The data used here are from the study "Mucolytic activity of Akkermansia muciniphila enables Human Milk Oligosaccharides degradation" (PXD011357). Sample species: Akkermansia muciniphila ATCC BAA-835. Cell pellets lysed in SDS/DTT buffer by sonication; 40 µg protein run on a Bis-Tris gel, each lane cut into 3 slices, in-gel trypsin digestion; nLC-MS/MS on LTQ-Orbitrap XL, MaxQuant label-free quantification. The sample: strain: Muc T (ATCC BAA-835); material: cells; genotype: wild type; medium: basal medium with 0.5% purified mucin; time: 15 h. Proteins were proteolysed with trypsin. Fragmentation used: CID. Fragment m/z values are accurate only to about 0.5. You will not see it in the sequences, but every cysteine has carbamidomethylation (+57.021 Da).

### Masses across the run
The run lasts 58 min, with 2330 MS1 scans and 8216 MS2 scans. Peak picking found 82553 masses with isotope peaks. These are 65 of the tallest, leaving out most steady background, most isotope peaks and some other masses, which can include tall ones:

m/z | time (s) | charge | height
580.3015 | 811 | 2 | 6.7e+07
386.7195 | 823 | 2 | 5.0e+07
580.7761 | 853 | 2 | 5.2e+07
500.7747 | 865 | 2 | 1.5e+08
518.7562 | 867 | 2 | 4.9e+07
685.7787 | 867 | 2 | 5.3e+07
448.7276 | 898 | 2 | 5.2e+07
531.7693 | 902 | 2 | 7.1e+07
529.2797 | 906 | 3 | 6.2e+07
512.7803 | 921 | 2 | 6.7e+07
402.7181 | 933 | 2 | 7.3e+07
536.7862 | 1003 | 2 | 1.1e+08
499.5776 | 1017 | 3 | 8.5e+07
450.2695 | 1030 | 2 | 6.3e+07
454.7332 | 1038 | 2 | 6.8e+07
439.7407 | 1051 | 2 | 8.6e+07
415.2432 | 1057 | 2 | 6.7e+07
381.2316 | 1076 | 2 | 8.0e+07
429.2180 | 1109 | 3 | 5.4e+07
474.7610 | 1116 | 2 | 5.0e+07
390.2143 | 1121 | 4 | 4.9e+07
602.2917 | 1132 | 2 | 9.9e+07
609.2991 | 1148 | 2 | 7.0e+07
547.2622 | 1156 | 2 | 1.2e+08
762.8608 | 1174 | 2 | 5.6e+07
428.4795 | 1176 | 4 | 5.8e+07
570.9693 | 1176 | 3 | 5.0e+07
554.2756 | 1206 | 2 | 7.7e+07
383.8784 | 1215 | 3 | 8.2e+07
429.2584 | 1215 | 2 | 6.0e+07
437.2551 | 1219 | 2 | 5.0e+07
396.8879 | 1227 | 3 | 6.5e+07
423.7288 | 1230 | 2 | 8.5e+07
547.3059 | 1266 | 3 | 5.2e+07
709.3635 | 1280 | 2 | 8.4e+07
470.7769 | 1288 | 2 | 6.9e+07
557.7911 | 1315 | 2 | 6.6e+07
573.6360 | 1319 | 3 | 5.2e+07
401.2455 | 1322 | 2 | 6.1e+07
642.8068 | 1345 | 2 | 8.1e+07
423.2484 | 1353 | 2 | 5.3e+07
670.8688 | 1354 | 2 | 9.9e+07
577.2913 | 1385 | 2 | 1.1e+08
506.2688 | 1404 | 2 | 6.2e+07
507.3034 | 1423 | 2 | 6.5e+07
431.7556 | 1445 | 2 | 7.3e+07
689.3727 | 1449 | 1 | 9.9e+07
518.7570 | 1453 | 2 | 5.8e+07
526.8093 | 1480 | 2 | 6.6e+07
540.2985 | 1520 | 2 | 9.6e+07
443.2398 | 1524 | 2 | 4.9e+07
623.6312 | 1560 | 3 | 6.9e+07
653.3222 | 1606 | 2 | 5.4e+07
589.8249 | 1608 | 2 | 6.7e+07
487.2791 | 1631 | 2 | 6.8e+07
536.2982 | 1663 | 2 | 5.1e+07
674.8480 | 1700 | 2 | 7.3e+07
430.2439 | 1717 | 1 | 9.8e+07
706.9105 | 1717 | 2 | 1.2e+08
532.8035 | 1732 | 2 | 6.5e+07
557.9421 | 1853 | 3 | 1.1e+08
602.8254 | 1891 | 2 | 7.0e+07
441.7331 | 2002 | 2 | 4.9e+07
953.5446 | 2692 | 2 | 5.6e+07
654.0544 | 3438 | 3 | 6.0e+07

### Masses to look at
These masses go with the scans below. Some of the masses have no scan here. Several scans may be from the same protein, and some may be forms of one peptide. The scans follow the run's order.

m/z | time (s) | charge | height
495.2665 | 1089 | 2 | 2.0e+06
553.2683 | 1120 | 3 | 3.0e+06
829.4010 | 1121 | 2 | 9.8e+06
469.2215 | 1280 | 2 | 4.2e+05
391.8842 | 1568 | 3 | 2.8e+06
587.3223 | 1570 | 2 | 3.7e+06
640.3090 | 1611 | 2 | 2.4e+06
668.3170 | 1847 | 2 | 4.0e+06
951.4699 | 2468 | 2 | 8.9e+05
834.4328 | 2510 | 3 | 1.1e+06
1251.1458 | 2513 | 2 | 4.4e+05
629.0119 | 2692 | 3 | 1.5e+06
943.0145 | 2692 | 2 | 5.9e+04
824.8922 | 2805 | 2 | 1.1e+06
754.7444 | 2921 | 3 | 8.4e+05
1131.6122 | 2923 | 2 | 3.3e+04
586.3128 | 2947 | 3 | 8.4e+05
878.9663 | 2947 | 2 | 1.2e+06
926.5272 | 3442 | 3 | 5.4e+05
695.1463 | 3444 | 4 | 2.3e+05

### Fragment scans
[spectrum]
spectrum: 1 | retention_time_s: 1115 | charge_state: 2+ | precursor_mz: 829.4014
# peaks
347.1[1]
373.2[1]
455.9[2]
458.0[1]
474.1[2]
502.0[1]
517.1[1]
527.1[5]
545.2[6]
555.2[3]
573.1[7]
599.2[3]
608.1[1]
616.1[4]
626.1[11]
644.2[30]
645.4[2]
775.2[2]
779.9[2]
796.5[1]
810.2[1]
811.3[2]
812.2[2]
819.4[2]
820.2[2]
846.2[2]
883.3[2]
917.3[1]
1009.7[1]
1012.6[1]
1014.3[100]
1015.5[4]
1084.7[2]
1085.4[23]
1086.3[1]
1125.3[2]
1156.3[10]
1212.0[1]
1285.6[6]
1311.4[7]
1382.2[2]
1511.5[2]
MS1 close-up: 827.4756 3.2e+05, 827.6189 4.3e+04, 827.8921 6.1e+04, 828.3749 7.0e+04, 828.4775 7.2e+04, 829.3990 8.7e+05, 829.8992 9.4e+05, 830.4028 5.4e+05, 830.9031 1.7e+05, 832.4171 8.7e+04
Assignments:
y10	1014.3
b7	644.2
y11	1085.4
b7-H2O	626.1
y12	1156.3
b6	573.1
b14	1311.4
a6	545.2
y13	1285.6
a7	616.1
y10 M+1	1015.5
b6-H2O	555.2
y7	775.2
y8	846.2
a5	474.1
b9	812.2
b10	883.3
b16	1511.5
b5	502.0
y3	347.1
y11 M+1	1086.3
Peptide: VSGEEAAPAAEEAVAEK 99%

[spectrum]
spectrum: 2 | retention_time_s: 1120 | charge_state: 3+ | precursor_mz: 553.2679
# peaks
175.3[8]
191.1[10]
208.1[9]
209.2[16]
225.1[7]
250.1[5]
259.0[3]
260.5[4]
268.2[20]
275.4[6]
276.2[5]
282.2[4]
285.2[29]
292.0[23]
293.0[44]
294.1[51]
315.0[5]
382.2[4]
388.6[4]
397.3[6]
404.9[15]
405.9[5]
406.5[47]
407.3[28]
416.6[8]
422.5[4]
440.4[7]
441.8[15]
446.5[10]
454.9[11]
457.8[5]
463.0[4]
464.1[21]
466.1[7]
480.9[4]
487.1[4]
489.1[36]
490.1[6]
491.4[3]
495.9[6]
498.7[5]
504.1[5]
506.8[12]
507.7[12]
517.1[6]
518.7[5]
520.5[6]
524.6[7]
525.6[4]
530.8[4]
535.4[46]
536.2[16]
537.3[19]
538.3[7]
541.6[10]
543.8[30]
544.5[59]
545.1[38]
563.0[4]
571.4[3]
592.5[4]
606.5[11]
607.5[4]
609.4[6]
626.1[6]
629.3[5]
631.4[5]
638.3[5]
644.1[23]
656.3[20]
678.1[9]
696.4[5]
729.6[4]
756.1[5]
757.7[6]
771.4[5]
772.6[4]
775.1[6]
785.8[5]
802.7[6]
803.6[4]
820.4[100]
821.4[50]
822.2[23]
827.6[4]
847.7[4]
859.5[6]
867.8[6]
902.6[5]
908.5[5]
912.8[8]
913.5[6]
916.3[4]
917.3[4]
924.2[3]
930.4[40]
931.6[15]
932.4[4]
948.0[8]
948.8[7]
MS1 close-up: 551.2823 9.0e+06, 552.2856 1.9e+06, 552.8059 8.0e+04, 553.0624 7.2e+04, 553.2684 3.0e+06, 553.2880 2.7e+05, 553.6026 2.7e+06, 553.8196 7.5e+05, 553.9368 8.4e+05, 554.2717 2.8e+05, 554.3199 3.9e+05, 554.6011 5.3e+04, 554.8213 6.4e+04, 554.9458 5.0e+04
Assignments:
b9²⁺	406.5
b14²⁺	656.3
y10²⁺	507.7
b11²⁺	506.8
Peptide: VSGEEAAPAAEEAVAEK 85%

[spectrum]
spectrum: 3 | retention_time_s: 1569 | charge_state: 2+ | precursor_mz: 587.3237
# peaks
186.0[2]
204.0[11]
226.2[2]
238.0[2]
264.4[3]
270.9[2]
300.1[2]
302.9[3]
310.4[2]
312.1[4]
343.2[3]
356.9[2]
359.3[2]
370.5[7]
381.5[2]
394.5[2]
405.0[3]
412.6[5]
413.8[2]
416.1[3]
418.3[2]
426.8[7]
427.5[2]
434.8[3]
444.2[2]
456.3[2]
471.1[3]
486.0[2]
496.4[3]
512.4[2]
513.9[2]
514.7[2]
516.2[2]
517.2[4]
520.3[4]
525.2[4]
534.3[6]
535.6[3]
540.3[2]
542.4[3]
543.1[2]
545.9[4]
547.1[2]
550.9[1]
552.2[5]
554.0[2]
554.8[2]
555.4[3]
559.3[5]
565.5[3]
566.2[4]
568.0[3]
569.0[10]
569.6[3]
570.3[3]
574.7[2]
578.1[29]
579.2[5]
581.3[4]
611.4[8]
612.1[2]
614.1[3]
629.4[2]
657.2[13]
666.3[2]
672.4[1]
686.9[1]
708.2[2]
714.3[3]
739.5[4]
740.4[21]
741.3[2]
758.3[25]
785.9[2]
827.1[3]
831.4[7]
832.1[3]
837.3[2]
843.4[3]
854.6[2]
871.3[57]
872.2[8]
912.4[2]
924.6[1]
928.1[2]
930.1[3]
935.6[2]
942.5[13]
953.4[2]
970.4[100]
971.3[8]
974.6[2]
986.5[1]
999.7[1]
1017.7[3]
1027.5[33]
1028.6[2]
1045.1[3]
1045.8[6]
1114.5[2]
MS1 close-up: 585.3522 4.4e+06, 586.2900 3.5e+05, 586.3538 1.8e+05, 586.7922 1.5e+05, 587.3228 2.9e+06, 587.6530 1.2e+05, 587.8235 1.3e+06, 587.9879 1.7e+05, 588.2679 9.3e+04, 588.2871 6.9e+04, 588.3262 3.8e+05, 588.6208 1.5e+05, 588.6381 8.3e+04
Assignments:
b9	970.4
b8	871.3
b10	1027.5
prec-H2O²⁺	578.1
b7	758.3
b7-H2O	740.4
y9-H2O or a9	942.5
b6	657.2
y2	204.0
b8 M+1	872.2
b9 M+1	971.3
y8	831.4
y5	517.2
b3	343.2
a8	843.4
b5	471.1
b10 M+1	1028.6
Peptide: RGEGAWTLVGK 99%

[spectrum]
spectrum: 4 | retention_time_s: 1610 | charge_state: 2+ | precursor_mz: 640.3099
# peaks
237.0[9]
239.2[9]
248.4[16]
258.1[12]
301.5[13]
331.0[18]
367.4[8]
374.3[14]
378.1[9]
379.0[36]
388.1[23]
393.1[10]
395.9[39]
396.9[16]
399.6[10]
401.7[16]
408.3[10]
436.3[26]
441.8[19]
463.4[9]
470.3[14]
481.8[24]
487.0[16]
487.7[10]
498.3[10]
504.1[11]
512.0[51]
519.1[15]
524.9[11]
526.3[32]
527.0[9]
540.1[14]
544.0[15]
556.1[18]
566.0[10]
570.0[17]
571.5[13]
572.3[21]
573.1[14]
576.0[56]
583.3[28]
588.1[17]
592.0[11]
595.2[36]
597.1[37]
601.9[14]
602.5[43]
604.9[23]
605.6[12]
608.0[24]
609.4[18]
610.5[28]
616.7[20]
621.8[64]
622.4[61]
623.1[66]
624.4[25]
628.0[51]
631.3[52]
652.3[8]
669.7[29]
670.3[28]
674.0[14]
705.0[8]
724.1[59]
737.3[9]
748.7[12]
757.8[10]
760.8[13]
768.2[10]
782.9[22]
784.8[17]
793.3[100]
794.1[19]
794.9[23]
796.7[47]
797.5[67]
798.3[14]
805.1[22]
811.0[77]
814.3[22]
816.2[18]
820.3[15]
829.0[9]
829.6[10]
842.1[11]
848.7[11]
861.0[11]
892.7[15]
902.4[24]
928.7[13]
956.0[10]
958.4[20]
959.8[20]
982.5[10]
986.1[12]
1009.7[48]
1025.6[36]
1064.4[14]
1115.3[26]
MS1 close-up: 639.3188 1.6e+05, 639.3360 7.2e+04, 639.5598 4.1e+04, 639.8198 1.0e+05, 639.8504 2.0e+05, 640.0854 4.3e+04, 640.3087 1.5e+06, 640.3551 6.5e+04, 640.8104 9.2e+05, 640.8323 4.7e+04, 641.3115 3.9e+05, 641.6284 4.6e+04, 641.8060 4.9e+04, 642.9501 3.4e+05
Assignments:
y7	793.3
prec-H2O²⁺	631.3
b3	388.1
b9	958.4
y7 M+1	794.1
b4-NH3	470.3
Peptide: INCVGDVAEFR 50%

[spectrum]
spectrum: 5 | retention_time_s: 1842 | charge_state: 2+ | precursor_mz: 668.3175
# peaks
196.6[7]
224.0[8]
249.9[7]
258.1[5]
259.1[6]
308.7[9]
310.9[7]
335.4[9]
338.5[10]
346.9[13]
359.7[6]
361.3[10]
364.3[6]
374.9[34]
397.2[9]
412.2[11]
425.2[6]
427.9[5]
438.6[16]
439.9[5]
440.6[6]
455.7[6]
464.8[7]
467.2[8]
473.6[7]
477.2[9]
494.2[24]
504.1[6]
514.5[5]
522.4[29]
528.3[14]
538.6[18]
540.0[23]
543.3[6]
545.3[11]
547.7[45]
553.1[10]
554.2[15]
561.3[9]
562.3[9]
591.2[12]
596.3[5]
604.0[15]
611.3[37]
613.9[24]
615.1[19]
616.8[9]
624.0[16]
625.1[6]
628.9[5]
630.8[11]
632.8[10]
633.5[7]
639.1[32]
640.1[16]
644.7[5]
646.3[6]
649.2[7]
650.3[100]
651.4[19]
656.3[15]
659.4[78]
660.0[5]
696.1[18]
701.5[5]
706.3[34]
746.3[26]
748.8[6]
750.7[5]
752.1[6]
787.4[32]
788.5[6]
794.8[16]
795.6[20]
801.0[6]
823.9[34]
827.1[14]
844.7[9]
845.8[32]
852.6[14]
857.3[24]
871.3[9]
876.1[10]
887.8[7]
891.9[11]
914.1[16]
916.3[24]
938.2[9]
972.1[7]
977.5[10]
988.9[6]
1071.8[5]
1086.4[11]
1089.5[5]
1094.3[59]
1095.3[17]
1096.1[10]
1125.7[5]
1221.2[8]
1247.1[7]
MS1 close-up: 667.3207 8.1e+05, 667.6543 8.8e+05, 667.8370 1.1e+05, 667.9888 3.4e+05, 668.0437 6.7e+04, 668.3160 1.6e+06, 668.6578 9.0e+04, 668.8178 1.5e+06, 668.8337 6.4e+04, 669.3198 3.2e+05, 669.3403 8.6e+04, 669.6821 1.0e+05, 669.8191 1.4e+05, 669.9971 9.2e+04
Assignments: none
Peptide: none found

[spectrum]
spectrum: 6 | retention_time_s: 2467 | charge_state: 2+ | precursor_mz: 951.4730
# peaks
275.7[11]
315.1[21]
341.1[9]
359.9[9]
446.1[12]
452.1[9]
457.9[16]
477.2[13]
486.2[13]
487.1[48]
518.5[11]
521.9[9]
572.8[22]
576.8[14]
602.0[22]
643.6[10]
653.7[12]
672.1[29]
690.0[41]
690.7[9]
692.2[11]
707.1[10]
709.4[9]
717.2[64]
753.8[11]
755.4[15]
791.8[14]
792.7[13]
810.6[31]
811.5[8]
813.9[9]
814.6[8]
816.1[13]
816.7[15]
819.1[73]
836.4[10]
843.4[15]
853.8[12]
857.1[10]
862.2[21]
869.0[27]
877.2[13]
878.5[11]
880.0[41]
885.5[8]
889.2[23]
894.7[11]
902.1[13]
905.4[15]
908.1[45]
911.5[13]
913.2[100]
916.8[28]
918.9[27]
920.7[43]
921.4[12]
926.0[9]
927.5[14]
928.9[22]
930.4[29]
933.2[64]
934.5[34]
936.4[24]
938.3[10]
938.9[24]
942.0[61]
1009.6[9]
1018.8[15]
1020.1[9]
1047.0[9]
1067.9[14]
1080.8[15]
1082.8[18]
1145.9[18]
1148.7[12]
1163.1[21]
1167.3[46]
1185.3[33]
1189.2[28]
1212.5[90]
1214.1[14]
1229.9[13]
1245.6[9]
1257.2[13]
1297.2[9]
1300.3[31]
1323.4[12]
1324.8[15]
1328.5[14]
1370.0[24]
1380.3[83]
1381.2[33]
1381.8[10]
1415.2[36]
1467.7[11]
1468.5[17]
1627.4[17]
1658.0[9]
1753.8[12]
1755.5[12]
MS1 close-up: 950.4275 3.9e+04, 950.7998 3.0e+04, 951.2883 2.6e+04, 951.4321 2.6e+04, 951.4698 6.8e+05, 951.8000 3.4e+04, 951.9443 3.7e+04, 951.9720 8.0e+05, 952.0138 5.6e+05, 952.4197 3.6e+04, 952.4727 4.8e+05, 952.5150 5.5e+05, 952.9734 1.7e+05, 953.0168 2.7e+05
Assignments:
y10	1212.5
y12	1380.3
y15²⁺	819.1
y6	717.2
prec-H2O²⁺	942.0
y4	487.1
b11-H2O	1167.3
b7	690.0
b13	1415.2
y12 M+1	1381.2
b11	1185.3
b12	1300.3
b7-H2O	672.1
y5	602.0
y7	816.1
b16	1755.5
b3-H2O	359.9
y12²⁺	690.7
b5	521.9
Peptide: YTLGSPAPWLVDDPENK 99%

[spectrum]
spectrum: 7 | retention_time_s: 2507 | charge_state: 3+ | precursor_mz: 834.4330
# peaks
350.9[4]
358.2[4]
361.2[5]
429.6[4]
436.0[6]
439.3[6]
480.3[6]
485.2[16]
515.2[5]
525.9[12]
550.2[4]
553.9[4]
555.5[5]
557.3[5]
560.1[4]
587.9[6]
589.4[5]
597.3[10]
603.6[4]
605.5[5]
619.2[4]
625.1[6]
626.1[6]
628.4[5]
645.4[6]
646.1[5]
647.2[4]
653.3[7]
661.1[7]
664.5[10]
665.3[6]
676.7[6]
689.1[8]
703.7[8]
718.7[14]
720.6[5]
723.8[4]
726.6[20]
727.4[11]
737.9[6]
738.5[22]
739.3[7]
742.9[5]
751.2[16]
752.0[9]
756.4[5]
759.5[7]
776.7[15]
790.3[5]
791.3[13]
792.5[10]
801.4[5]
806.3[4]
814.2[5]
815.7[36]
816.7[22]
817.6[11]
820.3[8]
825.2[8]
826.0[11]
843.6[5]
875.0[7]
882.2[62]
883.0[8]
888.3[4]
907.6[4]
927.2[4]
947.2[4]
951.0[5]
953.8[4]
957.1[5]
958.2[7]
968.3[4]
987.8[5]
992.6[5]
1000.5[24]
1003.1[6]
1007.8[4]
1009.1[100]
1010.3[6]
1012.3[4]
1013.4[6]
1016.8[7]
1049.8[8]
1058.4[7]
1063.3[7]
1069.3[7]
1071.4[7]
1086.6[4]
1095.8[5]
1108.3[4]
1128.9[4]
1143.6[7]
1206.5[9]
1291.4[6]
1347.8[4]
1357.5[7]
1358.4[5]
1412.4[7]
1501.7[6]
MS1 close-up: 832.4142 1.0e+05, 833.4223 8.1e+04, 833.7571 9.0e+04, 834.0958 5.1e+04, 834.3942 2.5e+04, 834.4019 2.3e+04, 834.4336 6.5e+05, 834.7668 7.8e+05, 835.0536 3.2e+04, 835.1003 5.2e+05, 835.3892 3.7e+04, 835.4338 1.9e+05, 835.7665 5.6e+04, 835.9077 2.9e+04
Assignments:
y19²⁺	1009.1
y16²⁺	882.2
y7	815.7
b10	1000.5
y7 M+1	816.7
b8	738.5
y14²⁺	751.2
b5	485.2
b13-H2O²⁺	597.3
b9-NH3	820.3
b8 M+1	739.3
y14	1501.7
y3	361.2
Peptide: SQGLVPGVVYGPGFDNVNIQVDAR 99%

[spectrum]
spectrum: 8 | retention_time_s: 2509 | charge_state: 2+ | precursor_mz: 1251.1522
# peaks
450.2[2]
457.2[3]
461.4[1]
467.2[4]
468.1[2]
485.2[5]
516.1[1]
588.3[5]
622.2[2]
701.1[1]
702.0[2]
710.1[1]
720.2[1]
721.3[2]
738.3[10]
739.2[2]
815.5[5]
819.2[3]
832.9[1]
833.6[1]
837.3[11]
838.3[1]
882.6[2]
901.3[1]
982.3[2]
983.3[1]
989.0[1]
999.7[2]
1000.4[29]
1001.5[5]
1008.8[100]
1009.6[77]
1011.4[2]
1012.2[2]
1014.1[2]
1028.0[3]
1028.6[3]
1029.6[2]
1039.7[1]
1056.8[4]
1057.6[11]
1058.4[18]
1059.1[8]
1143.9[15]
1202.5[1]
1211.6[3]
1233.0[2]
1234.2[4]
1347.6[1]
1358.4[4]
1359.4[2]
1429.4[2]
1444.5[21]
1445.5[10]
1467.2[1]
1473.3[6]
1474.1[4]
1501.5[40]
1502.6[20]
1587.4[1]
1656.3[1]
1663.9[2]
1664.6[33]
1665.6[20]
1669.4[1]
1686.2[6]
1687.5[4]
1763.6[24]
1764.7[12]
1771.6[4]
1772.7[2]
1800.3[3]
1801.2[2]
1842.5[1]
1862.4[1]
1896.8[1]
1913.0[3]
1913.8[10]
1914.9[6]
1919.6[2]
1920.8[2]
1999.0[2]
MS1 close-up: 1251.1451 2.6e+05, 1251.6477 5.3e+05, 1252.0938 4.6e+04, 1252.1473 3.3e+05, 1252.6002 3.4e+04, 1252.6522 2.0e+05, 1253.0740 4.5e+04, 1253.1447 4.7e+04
The same neutral mass as scan 7, in a different charge state and at about the same time. The peaks in common include that scan's b5, b8, b10, y7, y14, y16²⁺ and y19²⁺.
Assignments:
y19²⁺	1008.8
y14	1501.5
y15	1664.6
b10	1000.4
y16	1763.6
y13	1444.5
y15 M+1	1665.6
y14 M+1	1502.6
y20²⁺	1058.4
y22²⁺	1143.9
y16 M+1	1764.7
b9	837.3
b11	1057.6
y13 M+1	1445.5
b19	1913.8
b8	738.3
b19 M+1	1914.9
y5	588.3
b10 M+1	1001.5
y7	815.5
b5	485.2
b14	1358.4
b5-H2O	467.2
y9	1028.6
b13	1211.6
a5	457.2
b9-H2O	819.2
y19-H2O	1999.0
y16²⁺	882.6
b10-H2O	982.3
b14 M+1	1359.4
y9 M+1	1029.6
b8 M+1	739.2
b9 M+1	838.3
Peptide: SQGLVPGVVYGPGFDNVNIQVDAR 99%

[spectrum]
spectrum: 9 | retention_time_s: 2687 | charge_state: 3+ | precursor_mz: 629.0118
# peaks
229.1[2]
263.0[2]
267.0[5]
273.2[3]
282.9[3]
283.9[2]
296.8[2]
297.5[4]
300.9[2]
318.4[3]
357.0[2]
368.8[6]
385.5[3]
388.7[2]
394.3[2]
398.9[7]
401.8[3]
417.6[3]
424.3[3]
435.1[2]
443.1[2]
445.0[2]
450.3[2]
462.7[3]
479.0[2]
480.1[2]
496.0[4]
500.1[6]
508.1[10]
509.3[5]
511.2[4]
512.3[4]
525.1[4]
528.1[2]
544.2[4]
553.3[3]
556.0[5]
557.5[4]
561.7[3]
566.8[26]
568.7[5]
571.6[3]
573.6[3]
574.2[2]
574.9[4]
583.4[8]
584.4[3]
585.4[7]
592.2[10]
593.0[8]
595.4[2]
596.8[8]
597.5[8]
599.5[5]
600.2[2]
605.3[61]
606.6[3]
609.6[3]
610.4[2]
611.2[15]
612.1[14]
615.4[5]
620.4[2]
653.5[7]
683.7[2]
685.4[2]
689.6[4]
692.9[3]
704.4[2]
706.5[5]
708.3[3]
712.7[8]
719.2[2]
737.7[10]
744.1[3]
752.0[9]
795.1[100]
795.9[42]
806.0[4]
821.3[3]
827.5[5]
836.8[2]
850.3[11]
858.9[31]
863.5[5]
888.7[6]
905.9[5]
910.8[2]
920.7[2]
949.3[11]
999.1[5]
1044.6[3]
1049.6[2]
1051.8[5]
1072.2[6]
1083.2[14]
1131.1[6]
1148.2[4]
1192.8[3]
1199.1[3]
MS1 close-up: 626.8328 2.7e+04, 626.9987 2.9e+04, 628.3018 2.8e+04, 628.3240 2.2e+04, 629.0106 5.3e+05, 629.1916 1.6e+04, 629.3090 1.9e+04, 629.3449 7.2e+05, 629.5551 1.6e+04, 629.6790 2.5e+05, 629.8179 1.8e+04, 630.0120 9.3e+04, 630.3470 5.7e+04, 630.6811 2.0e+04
Assignments:
y14²⁺	795.1
y16³⁺	605.3
y15²⁺	858.9
y15-H2O²⁺ or y15-NH3²⁺	850.3
y6 or y13-H2O²⁺	737.7
y10²⁺	596.8
y11²⁺	653.5
b5	509.3
y10	1192.8
b4	394.3
b10	1049.6
Peptide: APQPDAIINEVIFSSRK 99%

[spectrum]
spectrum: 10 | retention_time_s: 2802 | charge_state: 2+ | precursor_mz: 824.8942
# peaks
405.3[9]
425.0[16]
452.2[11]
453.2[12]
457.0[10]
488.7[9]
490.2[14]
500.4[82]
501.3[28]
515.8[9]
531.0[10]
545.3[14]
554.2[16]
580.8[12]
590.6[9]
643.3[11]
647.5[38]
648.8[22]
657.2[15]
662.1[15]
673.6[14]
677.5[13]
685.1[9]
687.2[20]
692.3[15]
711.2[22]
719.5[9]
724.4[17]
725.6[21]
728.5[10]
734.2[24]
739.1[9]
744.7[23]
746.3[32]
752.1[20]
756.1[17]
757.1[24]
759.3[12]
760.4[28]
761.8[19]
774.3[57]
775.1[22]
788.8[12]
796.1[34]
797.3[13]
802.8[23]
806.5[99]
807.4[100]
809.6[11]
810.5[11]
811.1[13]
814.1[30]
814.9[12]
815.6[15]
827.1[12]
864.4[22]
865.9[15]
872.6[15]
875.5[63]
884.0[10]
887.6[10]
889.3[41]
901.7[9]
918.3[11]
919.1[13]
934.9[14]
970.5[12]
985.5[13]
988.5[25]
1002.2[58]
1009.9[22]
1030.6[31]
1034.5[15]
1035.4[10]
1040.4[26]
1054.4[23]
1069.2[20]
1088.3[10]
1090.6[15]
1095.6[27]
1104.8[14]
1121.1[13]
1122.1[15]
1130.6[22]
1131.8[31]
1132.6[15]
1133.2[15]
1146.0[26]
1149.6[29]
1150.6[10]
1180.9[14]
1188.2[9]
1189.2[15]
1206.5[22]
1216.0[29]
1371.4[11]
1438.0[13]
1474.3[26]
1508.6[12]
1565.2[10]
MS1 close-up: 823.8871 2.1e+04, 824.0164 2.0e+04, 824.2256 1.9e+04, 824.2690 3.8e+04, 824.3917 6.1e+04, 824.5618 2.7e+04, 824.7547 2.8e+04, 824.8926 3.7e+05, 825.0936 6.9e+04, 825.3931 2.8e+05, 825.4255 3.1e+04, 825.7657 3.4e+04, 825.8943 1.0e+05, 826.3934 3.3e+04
Assignments:
y5	500.4
y8	875.5
b9	1002.2
b7	774.3
b8	889.3
y6	647.5
b10	1149.6
y7	760.4
y5 M+1	501.3
y9	988.5
b7 M+1	775.1
b11	1206.5
b10-NH3	1132.6
b9-NH3	985.5
b6-H2O	643.3
b10 M+1	1150.6
Peptide: CDTGNILDIFGPGNR 99%

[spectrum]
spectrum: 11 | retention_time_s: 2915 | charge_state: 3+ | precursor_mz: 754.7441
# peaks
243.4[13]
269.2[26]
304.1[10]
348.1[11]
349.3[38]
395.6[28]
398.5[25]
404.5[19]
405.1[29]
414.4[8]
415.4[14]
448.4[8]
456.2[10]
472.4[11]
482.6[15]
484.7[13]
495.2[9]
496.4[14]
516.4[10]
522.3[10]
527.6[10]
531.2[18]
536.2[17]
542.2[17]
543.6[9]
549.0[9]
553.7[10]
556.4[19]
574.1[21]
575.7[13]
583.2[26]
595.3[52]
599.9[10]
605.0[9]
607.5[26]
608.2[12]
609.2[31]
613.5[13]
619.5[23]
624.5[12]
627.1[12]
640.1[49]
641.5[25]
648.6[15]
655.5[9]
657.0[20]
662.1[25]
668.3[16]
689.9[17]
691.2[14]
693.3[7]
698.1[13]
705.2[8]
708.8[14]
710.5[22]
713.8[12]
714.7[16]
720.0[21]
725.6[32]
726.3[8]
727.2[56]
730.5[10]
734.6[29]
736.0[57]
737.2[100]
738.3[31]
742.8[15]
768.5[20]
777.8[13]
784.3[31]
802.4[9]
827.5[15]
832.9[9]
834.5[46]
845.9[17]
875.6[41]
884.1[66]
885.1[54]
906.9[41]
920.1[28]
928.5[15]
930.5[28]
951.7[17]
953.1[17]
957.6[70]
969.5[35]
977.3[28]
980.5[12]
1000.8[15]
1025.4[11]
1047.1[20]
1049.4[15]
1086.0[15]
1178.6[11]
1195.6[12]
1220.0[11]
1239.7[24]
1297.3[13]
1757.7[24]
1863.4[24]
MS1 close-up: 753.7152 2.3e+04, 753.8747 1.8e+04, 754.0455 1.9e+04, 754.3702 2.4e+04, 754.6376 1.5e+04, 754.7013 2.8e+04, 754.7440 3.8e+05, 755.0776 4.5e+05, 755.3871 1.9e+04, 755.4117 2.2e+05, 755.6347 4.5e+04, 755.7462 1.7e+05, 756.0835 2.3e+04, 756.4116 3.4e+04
Assignments:
b17²⁺	957.6
b16²⁺	884.1
y15-H2O²⁺	834.5
y3	349.3
y5	609.2
b7-H2O	784.3
y8	951.7
b15²⁺	827.5
y4	496.4
b14²⁺	777.8
b13²⁺	713.8
b11²⁺	599.9
b7	802.4
b10²⁺	543.6
Peptide: LTYKAPQPDAIINEVIFSSR 99%

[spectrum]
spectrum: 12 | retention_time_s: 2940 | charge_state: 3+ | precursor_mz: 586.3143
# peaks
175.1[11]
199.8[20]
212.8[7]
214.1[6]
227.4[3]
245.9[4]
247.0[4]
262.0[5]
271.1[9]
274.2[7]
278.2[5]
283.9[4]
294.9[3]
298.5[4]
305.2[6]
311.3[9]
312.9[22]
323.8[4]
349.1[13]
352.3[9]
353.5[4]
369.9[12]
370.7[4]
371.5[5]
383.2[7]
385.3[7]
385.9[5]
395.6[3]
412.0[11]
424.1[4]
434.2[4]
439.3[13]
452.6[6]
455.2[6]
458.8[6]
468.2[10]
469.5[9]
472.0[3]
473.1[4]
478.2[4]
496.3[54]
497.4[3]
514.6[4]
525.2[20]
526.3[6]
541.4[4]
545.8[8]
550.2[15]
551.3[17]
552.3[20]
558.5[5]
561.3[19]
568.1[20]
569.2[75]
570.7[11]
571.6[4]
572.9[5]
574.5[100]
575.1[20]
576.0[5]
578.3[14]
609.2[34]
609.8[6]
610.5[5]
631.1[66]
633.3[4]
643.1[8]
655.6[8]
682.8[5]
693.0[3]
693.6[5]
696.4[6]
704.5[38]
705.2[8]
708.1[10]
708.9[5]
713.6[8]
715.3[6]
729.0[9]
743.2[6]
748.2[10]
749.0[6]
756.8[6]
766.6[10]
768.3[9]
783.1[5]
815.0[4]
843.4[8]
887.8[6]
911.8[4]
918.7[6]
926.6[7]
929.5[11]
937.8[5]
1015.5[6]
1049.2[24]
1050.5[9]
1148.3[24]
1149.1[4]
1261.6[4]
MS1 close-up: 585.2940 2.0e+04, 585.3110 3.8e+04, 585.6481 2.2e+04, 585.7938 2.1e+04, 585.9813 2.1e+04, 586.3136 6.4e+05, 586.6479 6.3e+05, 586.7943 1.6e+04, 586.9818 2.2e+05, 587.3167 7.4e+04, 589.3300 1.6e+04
Against scan 11, the neutral mass is about 505.29 Da lighter. The peaks in common include that scan's y3, y4 and y5. Moved by the same mass, divided by the ion's charge: that scan's b14²⁺ to 525.2 (b10²⁺ here), b15²⁺ to 574.5 (b11²⁺ here), b16²⁺ to 631.1 (b12²⁺ here), b17²⁺ to 704.5 (b13²⁺ here).
Assignments:
b11²⁺	574.5
b12²⁺	631.1
y4	496.3
b13²⁺	704.5
y5	609.2
b10²⁺	525.2
y3	349.1
y1	175.1
y6	708.1
b14²⁺	748.2
y15²⁺	843.4
y2	262.0
y4-H2O	478.2
b12	1261.6
y4 M+1	497.4
Peptide: APQPDAIINEVIFSSR 90%

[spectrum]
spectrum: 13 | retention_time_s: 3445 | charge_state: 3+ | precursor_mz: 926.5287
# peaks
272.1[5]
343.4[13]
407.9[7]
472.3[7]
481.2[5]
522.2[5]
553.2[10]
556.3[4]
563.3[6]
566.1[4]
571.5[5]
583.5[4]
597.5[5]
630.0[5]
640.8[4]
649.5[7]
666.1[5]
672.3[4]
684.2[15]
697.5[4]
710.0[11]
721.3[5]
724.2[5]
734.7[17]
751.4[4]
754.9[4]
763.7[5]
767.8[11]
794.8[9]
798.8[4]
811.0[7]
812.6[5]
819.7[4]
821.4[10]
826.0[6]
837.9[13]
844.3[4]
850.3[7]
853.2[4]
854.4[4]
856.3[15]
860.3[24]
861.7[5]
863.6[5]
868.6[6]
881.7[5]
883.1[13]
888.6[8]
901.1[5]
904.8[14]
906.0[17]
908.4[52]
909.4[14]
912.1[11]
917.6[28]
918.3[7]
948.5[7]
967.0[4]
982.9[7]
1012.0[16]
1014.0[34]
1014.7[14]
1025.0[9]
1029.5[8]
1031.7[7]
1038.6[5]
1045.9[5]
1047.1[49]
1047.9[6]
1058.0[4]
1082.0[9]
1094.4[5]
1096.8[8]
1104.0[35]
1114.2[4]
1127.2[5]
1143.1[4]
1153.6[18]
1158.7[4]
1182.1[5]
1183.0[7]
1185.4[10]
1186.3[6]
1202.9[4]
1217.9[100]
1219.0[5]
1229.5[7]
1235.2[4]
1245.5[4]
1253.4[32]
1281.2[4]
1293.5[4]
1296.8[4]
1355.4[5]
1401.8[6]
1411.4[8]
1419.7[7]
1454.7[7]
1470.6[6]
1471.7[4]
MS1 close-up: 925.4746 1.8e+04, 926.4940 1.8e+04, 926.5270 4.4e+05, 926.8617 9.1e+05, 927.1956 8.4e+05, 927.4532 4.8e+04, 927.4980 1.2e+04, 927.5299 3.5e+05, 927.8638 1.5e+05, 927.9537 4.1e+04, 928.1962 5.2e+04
Assignments:
b24²⁺	1217.9
b9-NH3	908.4
y22²⁺ or b22²⁺	1104.0
b25²⁺	1253.4
b23²⁺	1153.6
b18²⁺	906.0
b14²⁺	734.7
b20²⁺	1012.0
y6 or b6	684.2
b17²⁺	856.3
b9-NH3 M+1	909.4
y15-NH3²⁺ or y15-H2O²⁺	767.8
b5-H2O or y5-H2O	553.2
y2	272.1
b16²⁺	798.8
Peptide: ITDLKLPSGVTTELAGDVIVAIVEAPR 98%

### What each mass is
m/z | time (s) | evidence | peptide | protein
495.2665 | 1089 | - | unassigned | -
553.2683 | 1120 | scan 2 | VSGEEAAPAAEEAVAEK | rplY
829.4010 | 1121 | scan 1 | VSGEEAAPAAEEAVAEK | rplY
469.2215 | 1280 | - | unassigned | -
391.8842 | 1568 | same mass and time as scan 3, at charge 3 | RGEGAWTLVGK | Hyalurononglucosaminidase (B2ULA9)
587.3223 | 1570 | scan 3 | RGEGAWTLVGK | Hyalurononglucosaminidase (B2ULA9)
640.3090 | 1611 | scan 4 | INCVGDVAEFR (uncertain) | DUF4340 domain-containing protein (B2UL64), if the peptide is right
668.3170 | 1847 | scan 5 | unassigned | -
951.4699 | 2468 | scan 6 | YTLGSPAPWLVDDPENK | DUF4340 domain-containing protein (B2UL64)
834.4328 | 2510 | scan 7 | SQGLVPGVVYGPGFDNVNIQVDAR | rplY
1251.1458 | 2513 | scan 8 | SQGLVPGVVYGPGFDNVNIQVDAR | rplY
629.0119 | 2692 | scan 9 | APQPDAIINEVIFSSRK | Hyalurononglucosaminidase (B2ULA9)
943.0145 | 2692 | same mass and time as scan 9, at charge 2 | APQPDAIINEVIFSSRK | Hyalurononglucosaminidase (B2ULA9)
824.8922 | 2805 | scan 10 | CDTGNILDIFGPGNR | LL-diaminopimelate aminotransferase (B2URC5)
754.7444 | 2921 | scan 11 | LTYKAPQPDAIINEVIFSSR | Hyalurononglucosaminidase (B2ULA9)
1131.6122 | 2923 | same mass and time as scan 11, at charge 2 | LTYKAPQPDAIINEVIFSSR | Hyalurononglucosaminidase (B2ULA9)
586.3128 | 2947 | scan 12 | APQPDAIINEVIFSSR | Hyalurononglucosaminidase (B2ULA9)
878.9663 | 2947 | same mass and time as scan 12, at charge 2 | APQPDAIINEVIFSSR | Hyalurononglucosaminidase (B2ULA9)
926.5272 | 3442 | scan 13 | ITDLKLPSGVTTELAGDVIVAIVEAPR | rplY
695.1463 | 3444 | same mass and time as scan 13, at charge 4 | ITDLKLPSGVTTELAGDVIVAIVEAPR | rplY

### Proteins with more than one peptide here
- Scans 1, 2, 7, 8 and 13: 3 peptides of Large ribosomal subunit protein bL25 (rplY, B2UL21). These scans cover residues 24-47 and 158-201 of its 201 residues.
- Scans 3, 9, 11 and 12: 4 peptides of Hyalurononglucosaminidase (Amuc_0052, B2ULA9). These scans cover residues 902-912 and 933-953 of its 953 residues.